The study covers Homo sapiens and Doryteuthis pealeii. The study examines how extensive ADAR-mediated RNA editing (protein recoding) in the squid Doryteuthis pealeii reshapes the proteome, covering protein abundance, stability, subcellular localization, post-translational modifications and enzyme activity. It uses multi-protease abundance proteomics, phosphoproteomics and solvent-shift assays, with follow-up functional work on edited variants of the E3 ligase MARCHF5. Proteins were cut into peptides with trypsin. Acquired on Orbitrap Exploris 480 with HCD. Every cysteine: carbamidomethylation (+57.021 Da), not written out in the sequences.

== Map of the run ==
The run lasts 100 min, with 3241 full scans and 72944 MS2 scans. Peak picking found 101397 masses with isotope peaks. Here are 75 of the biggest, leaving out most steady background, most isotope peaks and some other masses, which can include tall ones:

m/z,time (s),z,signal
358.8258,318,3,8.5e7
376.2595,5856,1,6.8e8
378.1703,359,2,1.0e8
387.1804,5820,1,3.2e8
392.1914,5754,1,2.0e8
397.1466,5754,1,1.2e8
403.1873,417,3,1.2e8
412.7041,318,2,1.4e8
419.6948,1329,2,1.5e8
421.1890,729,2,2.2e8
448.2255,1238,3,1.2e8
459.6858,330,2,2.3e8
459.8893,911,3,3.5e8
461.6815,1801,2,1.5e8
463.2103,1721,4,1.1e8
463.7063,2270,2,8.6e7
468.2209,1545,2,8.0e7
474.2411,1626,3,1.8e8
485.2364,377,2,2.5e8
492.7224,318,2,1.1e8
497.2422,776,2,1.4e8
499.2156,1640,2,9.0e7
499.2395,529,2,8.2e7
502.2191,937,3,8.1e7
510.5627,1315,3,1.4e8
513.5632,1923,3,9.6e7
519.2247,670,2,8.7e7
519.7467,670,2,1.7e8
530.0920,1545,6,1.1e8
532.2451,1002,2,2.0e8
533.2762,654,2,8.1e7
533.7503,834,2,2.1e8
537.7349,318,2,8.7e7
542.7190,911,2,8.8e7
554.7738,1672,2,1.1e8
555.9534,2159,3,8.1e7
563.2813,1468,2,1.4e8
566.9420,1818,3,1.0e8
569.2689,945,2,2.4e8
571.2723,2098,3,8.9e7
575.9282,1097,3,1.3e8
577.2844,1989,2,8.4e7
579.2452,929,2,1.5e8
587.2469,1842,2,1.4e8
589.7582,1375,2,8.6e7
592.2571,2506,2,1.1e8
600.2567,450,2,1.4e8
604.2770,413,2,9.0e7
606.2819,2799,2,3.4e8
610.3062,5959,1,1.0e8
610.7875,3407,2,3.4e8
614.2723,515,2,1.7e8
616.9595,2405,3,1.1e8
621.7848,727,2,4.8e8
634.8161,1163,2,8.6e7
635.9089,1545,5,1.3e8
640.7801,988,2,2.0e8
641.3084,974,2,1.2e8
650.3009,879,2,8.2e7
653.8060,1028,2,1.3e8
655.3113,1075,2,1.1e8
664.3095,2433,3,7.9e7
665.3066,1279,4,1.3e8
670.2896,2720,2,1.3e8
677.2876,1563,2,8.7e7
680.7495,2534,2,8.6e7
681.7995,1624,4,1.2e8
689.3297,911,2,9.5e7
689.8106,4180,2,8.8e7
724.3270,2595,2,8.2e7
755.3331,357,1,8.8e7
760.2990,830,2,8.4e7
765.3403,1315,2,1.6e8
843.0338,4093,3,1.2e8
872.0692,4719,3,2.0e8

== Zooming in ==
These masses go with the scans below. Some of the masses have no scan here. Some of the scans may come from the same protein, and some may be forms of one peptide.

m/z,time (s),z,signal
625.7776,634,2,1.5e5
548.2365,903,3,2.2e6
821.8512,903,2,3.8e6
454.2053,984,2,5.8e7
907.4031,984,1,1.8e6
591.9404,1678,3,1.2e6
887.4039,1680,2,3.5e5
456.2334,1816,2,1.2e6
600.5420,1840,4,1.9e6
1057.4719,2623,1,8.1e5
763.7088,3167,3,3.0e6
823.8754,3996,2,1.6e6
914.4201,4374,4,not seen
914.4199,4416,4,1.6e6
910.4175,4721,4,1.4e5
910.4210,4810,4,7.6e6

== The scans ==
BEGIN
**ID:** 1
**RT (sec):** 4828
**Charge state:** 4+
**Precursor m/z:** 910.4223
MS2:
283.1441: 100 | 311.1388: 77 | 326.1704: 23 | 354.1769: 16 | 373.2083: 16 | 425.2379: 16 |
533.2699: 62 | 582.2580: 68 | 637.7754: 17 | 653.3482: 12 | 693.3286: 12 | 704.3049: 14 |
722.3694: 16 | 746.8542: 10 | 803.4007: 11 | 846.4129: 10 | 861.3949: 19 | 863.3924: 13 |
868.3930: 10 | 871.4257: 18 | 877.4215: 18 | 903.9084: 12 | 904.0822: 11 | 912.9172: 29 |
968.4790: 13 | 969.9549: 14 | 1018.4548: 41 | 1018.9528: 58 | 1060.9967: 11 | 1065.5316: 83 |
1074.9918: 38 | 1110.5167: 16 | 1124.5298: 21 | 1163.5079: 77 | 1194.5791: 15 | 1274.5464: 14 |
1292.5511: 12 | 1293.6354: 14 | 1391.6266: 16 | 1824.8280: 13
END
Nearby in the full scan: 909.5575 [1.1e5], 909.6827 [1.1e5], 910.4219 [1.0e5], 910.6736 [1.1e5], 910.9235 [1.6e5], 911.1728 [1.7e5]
Top candidate: FYIDESEEKEHLMTAPDIVVEPPSERGS[Phospho]PEK - 0.75; FYIDESEEKEHLMTAPDIVVEPPS[Phospho]ERGSPEK - 0.15
Positional isomers that this scan does not fully resolve.
Ions assigned (top candidate): 373.21 y3 | 1163.51 y10 | 582.26 y10(2+) | 1292.55 y11 | 1391.63 y12 | 311.14 b2 | 704.30 b11(2+) | 1018.45 b17(2+) | 1074.99 b18(2+) | 1124.53 b19(2+) | 871.43 y8-H3PO4 | 968.48 y9-H3PO4 | 1065.53 y10-H3PO4 | 533.27 y10-H3PO4(2+) | 1194.58 y11-H3PO4 | 1274.55 y11-H2O | 637.78 y11-H2O(2+) | 1293.64 y12-H3PO4 | 283.14 a2 | 326.17 internal-PDI | 425.24 internal-PDIV | 653.35 internal-PDIVVE | 1018.95 b17(2+) M+1

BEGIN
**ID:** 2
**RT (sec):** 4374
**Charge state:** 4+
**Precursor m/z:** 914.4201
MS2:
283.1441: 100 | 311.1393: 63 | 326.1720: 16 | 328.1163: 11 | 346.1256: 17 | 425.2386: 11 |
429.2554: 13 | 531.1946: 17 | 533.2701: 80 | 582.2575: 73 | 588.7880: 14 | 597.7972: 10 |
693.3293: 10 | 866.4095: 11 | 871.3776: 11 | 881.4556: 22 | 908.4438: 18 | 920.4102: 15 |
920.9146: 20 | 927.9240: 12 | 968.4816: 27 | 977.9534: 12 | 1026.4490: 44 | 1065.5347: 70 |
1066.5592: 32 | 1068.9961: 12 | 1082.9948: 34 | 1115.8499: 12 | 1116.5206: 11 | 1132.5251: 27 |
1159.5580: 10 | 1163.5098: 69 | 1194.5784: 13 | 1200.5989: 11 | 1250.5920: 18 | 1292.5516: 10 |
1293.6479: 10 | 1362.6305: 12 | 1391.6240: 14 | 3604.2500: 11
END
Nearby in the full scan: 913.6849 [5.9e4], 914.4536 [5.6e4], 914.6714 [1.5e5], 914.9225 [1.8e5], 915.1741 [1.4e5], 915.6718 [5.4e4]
Top candidate: FYIDESEEKEHLM[Oxidation]TAPDIVVEPPSERGS[Phospho]PEK - 0.75; FYIDESEEKEHLM[Oxidation]TAPDIVVEPPS[Phospho]ERGSPEK - 0.10
Positional isomers that this scan does not fully resolve.
Ions assigned (top candidate): 1163.51 y10 | 582.26 y10(2+) | 1292.55 y11 | 1391.62 y12 | 311.14 b2 | 920.41 b15(2+) | 1026.45 b17(2+) | 1082.99 b18(2+) | 1132.53 b19(2+) | 968.48 y9-H3PO4 | 1065.53 y10-H3PO4 | 533.27 y10-H3PO4(2+) | 1194.58 y11-H3PO4 | 597.80 y11-H3PO4(2+) | 1293.65 y12-H3PO4 | 283.14 a2 | 326.17 internal-PDI | 328.12 internal-ESE-H2O | 346.13 internal-ESE | 425.24 internal-PDIV | 920.91 b15(2+) M+1

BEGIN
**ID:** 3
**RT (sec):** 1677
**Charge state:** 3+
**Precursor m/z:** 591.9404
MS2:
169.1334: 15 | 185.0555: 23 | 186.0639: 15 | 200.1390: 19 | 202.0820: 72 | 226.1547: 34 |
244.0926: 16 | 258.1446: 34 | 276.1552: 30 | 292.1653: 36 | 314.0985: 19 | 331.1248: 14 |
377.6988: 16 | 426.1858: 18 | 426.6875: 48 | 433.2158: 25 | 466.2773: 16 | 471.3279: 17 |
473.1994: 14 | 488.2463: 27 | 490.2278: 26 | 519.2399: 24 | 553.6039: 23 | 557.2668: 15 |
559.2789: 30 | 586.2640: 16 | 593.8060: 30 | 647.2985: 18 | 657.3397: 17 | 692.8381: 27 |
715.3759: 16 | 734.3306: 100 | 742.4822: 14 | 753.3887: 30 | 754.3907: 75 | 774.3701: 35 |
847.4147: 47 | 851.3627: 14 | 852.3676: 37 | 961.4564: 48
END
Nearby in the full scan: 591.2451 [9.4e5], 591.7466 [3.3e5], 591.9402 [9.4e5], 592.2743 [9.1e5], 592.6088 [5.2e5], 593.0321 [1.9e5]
Top candidate: KYS[Phospho]EPKNLSQNEEK - 0.99
Ions assigned: 276.16 y2 | 519.24 y4 | 647.30 y5 | 734.33 y6 | 847.41 y7 | 961.46 y8 | 593.81 y10(2+) | 292.17 b2 | 258.14 y2-H2O | 692.84 y12-H3PO4(2+) | 774.37 y13-H3PO4(2+) | 490.23 b4-H3PO4 | 715.38 b6-H3PO4 | 559.28 parent-H3PO4(3+) | 586.26 parent-NH3(3+) | 226.15 internal-PK | 244.09 internal-NE

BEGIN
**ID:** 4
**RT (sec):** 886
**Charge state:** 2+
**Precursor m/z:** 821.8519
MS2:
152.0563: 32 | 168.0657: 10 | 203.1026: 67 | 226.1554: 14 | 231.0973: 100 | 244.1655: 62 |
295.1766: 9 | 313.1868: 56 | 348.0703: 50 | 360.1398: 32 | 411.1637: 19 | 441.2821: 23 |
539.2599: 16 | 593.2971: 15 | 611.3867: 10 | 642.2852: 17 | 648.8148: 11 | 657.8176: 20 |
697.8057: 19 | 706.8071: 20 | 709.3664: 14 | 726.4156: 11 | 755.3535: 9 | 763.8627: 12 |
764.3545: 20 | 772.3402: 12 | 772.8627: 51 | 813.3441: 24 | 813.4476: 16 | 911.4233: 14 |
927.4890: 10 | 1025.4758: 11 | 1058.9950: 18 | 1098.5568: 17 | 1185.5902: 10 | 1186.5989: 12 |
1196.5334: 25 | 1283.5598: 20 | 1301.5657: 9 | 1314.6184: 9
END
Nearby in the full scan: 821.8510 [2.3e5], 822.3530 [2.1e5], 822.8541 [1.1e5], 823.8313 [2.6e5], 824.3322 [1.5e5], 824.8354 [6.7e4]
Top candidate: TEESGNNSDAVKS[Phospho]PK - 0.99
Ions assigned: 244.17 y2 | 411.16 y3 | 539.26 y4 | 709.37 y6 | 911.42 y8 | 1025.48 y9 | 1196.53 y11 | 1283.56 y12 | 642.29 y12(2+) | 706.81 y13(2+) | 231.10 b2 | 360.14 b3 | 226.16 y2-H2O | 313.19 y3-H3PO4 | 441.28 y4-H3PO4 | 611.39 y6-H3PO4 | 726.42 y7-H3PO4 | 813.45 y8-H3PO4 | 927.49 y9-H3PO4 | 1098.56 y11-H3PO4 | 1185.59 y12-H3PO4 | 593.30 y12-H3PO4(2+) | 1314.62 y13-H3PO4 | 657.82 y13-H3PO4(2+) | 697.81 y13-H2O(2+) | 1301.57 b13-H3PO4 | 203.10 a2 | 772.86 parent-H3PO4(2+) | 813.34 parent-NH3(2+) | 1186.60 y12-H3PO4 M+1

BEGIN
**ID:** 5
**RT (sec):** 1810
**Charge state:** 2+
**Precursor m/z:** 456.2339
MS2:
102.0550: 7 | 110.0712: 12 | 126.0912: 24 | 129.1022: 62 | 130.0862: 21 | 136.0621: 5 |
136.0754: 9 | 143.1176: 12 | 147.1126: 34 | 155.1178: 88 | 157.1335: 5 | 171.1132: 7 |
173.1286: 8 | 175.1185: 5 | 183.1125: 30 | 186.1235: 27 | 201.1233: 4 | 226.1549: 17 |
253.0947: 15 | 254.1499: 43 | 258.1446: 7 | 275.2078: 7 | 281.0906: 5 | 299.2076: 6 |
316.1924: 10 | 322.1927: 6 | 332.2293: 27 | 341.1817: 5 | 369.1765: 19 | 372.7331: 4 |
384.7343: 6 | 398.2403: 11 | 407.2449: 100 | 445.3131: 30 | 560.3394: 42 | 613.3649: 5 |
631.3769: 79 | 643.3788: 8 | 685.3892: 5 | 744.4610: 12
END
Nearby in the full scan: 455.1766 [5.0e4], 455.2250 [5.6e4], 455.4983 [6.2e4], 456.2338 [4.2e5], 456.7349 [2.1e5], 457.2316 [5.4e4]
Top candidate: S[Phospho]LADIGKK - 0.99
Ions assigned: 147.11 y1 | 275.21 y2 | 332.23 y3 | 445.31 y4 | 560.34 y5 | 631.38 y6 | 316.19 y6(2+) | 744.46 y7 | 372.73 y7(2+) | 281.09 b2 | 129.10 y1-H2O | 130.09 y1-NH3 | 613.36 y6-H2O | 183.11 b2-H3PO4 | 254.15 b3-H3PO4 | 369.18 b4-H3PO4 | 253.09 a2 | 407.24 parent-H3PO4(2+) | 143.12 internal-IG-CO | 171.11 internal-IG | 186.12 internal-GK | 299.21 internal-IGK

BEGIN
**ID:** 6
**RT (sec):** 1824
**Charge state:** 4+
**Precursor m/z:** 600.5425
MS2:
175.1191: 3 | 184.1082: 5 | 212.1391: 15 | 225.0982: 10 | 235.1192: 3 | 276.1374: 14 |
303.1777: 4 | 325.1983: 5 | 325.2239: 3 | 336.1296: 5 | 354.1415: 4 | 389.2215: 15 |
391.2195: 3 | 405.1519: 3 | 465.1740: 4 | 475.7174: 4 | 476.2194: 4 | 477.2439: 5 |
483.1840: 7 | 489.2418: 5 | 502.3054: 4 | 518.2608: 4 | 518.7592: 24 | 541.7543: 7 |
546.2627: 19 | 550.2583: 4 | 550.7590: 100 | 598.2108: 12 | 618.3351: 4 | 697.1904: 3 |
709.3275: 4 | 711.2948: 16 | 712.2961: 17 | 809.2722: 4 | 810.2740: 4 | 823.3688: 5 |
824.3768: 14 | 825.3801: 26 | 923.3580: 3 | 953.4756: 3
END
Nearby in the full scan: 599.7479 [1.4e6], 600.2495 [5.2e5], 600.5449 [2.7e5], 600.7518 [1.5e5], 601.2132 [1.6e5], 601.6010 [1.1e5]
Top candidate: not identified

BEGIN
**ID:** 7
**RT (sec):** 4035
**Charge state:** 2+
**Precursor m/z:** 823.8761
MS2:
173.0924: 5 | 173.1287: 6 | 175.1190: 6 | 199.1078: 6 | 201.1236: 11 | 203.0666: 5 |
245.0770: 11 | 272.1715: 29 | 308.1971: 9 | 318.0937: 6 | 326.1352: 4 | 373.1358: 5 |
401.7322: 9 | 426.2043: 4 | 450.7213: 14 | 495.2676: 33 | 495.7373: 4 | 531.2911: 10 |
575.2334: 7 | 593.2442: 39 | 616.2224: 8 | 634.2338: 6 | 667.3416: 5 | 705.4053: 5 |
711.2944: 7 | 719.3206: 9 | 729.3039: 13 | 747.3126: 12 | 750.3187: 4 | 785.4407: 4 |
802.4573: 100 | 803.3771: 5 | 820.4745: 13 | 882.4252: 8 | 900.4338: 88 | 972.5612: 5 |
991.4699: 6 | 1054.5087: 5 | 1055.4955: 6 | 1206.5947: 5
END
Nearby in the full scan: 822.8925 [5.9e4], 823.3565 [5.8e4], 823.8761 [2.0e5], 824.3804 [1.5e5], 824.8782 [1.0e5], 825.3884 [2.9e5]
Top candidate: ATSDDSGLPPIPGS[Phospho]PR - 0.99
Ions assigned: 175.12 y1 | 272.17 y2 | 593.24 y5 | 803.38 y7 | 900.43 y8 | 450.72 y8(2+) | 173.09 b2 | 634.23 b7 | 747.31 b8 | 1054.51 b11 | 495.27 y5-H3PO4 | 575.23 y5-H2O | 705.41 y7-H3PO4 | 802.46 y8-H3PO4 | 882.43 y8-H2O | 401.73 y8-H3PO4(2+) | 972.56 y10-H3PO4 | 616.22 b7-H2O | 729.30 b8-H2O | 719.32 a8 | 203.07 internal-SD | 308.20 internal-LPP | 318.09 internal-SDD

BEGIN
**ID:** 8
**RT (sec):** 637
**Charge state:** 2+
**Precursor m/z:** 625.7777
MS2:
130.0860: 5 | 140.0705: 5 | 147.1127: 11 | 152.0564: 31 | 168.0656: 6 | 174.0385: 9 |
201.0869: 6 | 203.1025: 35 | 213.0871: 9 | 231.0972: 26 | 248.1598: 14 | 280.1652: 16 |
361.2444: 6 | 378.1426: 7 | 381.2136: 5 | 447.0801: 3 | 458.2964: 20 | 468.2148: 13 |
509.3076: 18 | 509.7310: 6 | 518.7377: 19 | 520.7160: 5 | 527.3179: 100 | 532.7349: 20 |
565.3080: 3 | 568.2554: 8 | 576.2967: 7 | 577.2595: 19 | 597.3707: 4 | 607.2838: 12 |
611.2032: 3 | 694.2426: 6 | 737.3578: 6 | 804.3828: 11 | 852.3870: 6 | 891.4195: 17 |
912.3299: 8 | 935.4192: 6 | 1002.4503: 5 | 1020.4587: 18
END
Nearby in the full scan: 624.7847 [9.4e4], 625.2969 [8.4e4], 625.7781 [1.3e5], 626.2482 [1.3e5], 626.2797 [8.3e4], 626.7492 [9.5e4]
Relative to scan 4, the neutral mass is about 392.15 Da lighter. The peaks in common include that scan's b2. Moved by the same mass: scan 4's y4 to 147.11 (y1 here), y11 to 804.38 (y8 here), y12 to 891.42 (y9 here).
Top candidate: TEESGNNSDAVK - 0.90
Ions assigned: 147.11 y1 | 804.38 y8 | 891.42 y9 | 1020.46 y10 | 231.10 b2 | 130.09 y1-NH3 | 1002.45 y10-H2O | 213.09 b2-H2O | 203.10 a2

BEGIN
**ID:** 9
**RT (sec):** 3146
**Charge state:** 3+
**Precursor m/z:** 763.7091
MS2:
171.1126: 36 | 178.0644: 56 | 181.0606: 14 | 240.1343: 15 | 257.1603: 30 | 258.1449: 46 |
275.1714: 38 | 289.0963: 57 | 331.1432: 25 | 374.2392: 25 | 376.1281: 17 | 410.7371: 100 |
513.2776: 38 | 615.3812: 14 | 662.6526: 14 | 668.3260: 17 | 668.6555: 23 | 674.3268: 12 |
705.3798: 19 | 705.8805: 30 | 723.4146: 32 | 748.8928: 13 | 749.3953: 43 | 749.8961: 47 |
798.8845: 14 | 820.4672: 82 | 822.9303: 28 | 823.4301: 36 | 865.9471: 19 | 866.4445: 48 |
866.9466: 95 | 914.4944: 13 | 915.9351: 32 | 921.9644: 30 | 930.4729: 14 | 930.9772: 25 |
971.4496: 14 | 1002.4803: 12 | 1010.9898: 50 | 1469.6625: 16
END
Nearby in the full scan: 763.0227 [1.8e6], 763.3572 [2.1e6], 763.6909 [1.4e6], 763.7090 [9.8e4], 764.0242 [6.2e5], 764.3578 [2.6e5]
Top candidate: KTS[Phospho]PTKATSDDSGLPPIPGSPR - 0.25; KTSPTKATSDDS[Phospho]GLPPIPGSPR - 0.10; KTSPTKATS[Phospho]DDSGLPPIPGSPR - 0.10; KT[Phospho]SPTKATSDDSGLPPIPGSPR - 0.05; none of these - 0.50
Positional isomers that this scan does not fully resolve.
Ions assigned (top candidate): 513.28 y5 | 723.41 y7 | 820.47 y8 | 410.74 y8(2+) | 1469.66 b14 | 240.13 internal-SGL-H2O | 258.14 internal-SGL

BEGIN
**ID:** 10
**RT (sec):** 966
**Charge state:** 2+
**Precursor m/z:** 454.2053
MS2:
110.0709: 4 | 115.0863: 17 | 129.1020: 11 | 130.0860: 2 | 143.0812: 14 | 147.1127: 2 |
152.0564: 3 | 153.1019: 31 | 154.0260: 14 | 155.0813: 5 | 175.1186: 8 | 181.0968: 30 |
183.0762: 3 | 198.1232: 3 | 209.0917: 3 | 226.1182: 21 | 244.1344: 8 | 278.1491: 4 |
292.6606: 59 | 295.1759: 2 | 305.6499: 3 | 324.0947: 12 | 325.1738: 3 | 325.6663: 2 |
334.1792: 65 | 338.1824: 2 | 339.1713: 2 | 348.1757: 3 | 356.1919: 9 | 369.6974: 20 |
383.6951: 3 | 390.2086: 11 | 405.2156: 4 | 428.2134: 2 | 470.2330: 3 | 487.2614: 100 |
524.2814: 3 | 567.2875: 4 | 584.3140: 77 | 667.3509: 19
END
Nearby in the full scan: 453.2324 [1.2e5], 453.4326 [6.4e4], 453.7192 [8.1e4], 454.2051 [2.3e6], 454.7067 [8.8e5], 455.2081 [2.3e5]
Top candidate: AAT[Phospho]PPSQR - 0.95
Ions assigned: 175.12 y1 | 390.21 y3 | 487.26 y4 | 244.13 y4(2+) | 584.31 y5 | 292.66 y5(2+) | 143.08 b2 | 324.09 b3 | 470.23 y4-NH3 | 567.29 y5-NH3 | 667.35 y6-H3PO4 | 334.18 y6-H3PO4(2+) | 369.70 y7-H3PO4(2+) | 226.12 b3-H3PO4 | 115.09 a2 | 405.22 parent-H3PO4(2+)

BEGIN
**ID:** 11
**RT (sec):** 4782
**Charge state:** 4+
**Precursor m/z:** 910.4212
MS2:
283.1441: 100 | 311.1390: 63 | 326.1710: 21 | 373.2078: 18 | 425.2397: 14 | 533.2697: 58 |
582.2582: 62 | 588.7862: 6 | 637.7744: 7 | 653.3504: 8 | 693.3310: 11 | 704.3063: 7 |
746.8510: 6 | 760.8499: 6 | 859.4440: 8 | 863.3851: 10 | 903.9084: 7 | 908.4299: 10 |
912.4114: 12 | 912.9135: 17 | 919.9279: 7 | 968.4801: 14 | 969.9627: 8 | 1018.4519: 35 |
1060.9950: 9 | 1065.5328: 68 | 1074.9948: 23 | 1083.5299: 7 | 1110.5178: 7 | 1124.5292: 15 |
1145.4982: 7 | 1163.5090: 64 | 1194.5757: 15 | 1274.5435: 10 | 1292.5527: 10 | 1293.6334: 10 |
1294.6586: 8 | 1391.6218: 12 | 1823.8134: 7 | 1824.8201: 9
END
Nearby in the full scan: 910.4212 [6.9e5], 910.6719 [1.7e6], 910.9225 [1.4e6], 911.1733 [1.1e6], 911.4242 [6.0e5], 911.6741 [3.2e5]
Top candidate: FYIDESEEKEHLMTAPDIVVEPPSERGS[Phospho]PEK - 0.75; FYIDESEEKEHLMTAPDIVVEPPS[Phospho]ERGSPEK - 0.15
Positional isomers that this scan does not fully resolve.
Ions assigned (top candidate): 373.21 y3 | 1163.51 y10 | 582.26 y10(2+) | 1292.55 y11 | 1391.62 y12 | 908.43 y16(2+) | 311.14 b2 | 704.31 b11(2+) | 760.85 b12(2+) | 1823.81 b15 | 912.41 b15(2+) | 1018.45 b17(2+) | 1074.99 b18(2+) | 1124.53 b19(2+) | 968.48 y9-H3PO4 | 1065.53 y10-H3PO4 | 1145.50 y10-H2O | 533.27 y10-H3PO4(2+) | 1194.58 y11-H3PO4 | 1274.54 y11-H2O | 637.77 y11-H2O(2+) | 1293.63 y12-H3PO4 | 859.44 y16-H3PO4(2+) | 283.14 a2 | 326.17 internal-PDI | 425.24 internal-PDIV | 653.35 internal-PDIVVE | 912.91 b15(2+) M+1 | 1824.82 b15 M+1

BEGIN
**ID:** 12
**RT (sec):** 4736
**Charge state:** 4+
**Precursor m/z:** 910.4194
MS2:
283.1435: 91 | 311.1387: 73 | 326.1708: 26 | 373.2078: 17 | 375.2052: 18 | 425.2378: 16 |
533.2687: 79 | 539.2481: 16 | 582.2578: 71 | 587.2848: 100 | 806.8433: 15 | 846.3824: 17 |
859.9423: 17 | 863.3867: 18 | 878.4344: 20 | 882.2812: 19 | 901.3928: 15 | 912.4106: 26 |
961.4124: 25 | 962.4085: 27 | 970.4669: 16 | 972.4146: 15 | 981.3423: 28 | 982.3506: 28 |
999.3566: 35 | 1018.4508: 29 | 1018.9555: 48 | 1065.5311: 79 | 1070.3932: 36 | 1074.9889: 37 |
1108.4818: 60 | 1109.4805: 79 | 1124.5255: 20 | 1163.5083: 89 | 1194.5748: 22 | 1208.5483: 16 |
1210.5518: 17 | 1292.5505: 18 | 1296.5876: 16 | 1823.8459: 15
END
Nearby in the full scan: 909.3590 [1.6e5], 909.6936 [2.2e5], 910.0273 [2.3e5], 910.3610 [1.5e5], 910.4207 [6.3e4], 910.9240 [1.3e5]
Top candidate: FYIDESEEKEHLMTAPDIVVEPPSERGS[Phospho]PEK - 0.75; FYIDESEEKEHLMTAPDIVVEPPS[Phospho]ERGSPEK - 0.15
Positional isomers that this scan does not fully resolve.
Ions assigned (top candidate): 373.21 y3 | 1163.51 y10 | 582.26 y10(2+) | 1292.55 y11 | 311.14 b2 | 539.25 b4 | 912.41 b15(2+) | 1018.45 b17(2+) | 1074.99 b18(2+) | 1124.53 b19(2+) | 1065.53 y10-H3PO4 | 533.27 y10-H3PO4(2+) | 1194.57 y11-H3PO4 | 283.14 a2 | 326.17 internal-PDI | 425.24 internal-PDIV | 1018.96 b17(2+) M+1

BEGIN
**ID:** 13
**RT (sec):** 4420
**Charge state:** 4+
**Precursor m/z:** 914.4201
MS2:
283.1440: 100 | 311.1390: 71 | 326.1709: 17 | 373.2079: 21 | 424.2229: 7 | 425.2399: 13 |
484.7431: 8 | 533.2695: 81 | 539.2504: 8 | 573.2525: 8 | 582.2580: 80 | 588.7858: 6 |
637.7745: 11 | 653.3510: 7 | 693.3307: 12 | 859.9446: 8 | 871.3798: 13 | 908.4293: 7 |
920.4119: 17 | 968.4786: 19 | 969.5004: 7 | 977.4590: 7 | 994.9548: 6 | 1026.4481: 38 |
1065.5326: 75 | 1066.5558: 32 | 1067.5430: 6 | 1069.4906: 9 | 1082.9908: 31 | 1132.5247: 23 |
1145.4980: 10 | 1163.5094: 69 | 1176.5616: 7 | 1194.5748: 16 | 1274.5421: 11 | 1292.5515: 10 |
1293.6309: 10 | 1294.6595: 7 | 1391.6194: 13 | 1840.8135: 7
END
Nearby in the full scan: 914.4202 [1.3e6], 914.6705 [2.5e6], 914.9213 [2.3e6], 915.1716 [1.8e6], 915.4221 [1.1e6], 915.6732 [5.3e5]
Top candidate: FYIDESEEKEHLM[Oxidation]TAPDIVVEPPSERGS[Phospho]PEK - 0.70; FYIDESEEKEHLM[Oxidation]TAPDIVVEPPS[Phospho]ERGSPEK - 0.20; none of these - 0.10
Positional isomers that this scan does not fully resolve.
Ions assigned (top candidate): 373.21 y3 | 1163.51 y10 | 582.26 y10(2+) | 1292.55 y11 | 1391.62 y12 | 908.43 y16(2+) | 311.14 b2 | 424.22 b3 | 539.25 b4 | 920.41 b15(2+) | 1026.45 b17(2+) | 1082.99 b18(2+) | 1132.52 b19(2+) | 968.48 y9-H3PO4 | 484.74 y9-H3PO4(2+) | 1065.53 y10-H3PO4 | 1145.50 y10-H2O | 533.27 y10-H3PO4(2+) | 573.25 y10-H2O(2+) | 1194.57 y11-H3PO4 | 1274.54 y11-H2O | 637.77 y11-H2O(2+) | 283.14 a2 | 326.17 internal-PDI | 425.24 internal-PDIV | 653.35 internal-PDIVVE

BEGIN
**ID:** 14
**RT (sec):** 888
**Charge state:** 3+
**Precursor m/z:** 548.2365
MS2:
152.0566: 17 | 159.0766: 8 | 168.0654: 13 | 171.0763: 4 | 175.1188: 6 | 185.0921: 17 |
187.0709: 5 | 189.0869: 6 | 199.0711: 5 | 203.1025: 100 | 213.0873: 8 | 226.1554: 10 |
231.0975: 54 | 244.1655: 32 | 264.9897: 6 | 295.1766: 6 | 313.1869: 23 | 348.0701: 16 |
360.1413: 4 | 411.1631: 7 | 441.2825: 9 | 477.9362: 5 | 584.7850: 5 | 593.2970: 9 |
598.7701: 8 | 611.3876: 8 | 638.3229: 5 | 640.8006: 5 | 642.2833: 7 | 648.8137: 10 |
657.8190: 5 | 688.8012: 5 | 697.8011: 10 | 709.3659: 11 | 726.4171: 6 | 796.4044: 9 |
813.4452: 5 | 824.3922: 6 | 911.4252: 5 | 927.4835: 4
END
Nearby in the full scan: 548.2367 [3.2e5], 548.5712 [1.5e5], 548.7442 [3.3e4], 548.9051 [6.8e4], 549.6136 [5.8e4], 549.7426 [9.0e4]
The same neutral mass as scan 4, at another charge and at about the same time. Shared peaks include scan 4's b2, b3, y2, y3, y6, y8 and y12(2+).
Top candidate: TEESGNNSDAVKS[Phospho]PK - 0.99
Ions assigned: 244.17 y2 | 411.16 y3 | 638.32 y5 | 709.37 y6 | 824.39 y7 | 911.43 y8 | 598.77 y11(2+) | 642.28 y12(2+) | 231.10 b2 | 360.14 b3 | 226.16 y2-H2O | 313.19 y3-H3PO4 | 441.28 y4-H3PO4 | 611.39 y6-H3PO4 | 726.42 y7-H3PO4 | 813.45 y8-H3PO4 | 927.48 y9-H3PO4 | 593.30 y12-H3PO4(2+) | 657.82 y13-H3PO4(2+) | 697.80 y13-H2O(2+) | 213.09 b2-H2O | 203.10 a2 | 159.08 internal-DA-CO | 187.07 internal-DA

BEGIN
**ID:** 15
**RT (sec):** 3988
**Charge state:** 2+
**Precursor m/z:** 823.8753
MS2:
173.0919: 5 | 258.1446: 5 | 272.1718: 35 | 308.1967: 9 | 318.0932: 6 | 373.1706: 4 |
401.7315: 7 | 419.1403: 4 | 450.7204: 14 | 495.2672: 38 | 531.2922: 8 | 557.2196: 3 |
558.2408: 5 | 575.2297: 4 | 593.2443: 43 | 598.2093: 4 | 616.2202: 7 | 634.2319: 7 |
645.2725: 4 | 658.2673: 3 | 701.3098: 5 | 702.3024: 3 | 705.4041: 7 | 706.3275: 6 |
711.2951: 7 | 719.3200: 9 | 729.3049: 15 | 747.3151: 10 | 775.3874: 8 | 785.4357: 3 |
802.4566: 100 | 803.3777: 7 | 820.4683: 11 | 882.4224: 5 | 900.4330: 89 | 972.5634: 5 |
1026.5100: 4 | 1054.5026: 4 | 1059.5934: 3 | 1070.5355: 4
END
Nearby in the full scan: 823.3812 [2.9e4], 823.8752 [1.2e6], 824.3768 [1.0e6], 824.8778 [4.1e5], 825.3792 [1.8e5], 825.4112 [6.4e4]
Same precursor as scan 7. The peaks in common include scan 7's b7, b8, b11, y2, y5, y7, y8 and y8(2+).
Top candidate: ATSDDSGLPPIPGS[Phospho]PR - 0.99
Ions assigned: 272.17 y2 | 593.24 y5 | 706.33 y6 | 803.38 y7 | 900.43 y8 | 450.72 y8(2+) | 1070.54 y10 | 173.09 b2 | 634.23 b7 | 747.32 b8 | 1054.50 b11 | 495.27 y5-H3PO4 | 575.23 y5-H2O | 705.40 y7-H3PO4 | 802.46 y8-H3PO4 | 882.42 y8-H2O | 401.73 y8-H3PO4(2+) | 972.56 y10-H3PO4 | 1059.59 y11-H3PO4 | 616.22 b7-H2O | 729.30 b8-H2O | 719.32 a8 | 1026.51 a11 | 258.14 internal-SGL | 308.20 internal-LPP | 318.09 internal-SDD | 373.17 internal-DSGL | 419.14 internal-TSDD

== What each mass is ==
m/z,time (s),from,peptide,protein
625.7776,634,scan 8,TEESGNNSDAVK,Anion exchange protein (Q8I8G6)
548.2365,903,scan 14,TEESGNNSDAVKS[Phospho]PK,Anion exchange protein (Q8I8G6)
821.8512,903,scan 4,TEESGNNSDAVKS[Phospho]PK,Anion exchange protein (Q8I8G6)
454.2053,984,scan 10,AAT[Phospho]PPSQR,Anion exchange protein (Q8I8G6)
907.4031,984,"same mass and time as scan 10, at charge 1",AAT[Phospho]PPSQR,Anion exchange protein (Q8I8G6)
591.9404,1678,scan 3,KYS[Phospho]EPKNLSQNEEK,Anion exchange protein (Q8I8G6)
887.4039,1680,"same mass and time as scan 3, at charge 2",KYS[Phospho]EPKNLSQNEEK,Anion exchange protein (Q8I8G6)
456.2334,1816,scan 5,S[Phospho]LADIGKK,Anion exchange protein (Q8I8G6)
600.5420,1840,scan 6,not assigned,-
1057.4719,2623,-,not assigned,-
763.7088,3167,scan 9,KTS[Phospho]PTKATSDDSGLPPIPGSPR (only a guess),"Anion exchange protein (Q8I8G6), if the peptide is right"
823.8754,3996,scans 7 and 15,ATSDDSGLPPIPGS[Phospho]PR,Anion exchange protein (Q8I8G6)
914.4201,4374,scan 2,FYIDESEEKEHLM[Oxidation]TAPDIVVEPPSERGS[Phospho]PEK (site uncertain),Anion exchange protein (Q8I8G6)
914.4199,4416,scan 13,FYIDESEEKEHLM[Oxidation]TAPDIVVEPPSERGS[Phospho]PEK (site uncertain),Anion exchange protein (Q8I8G6)
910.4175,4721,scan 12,FYIDESEEKEHLMTAPDIVVEPPSERGS[Phospho]PEK (site uncertain),Anion exchange protein (Q8I8G6)
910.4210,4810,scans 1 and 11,FYIDESEEKEHLMTAPDIVVEPPSERGS[Phospho]PEK (site uncertain),Anion exchange protein (Q8I8G6)

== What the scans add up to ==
- Scans 1, 2, 3, 4, 5, 7, 8, 10, 11, 12, 13, 14 and 15: 7 peptides of Anion exchange protein (Q8I8G6, Doryteuthis pealeii). These scans cover residues 85-92, 240-260, 1130-1160 and 1168-1198 of its 1198 residues. Scan 9 may belong here too.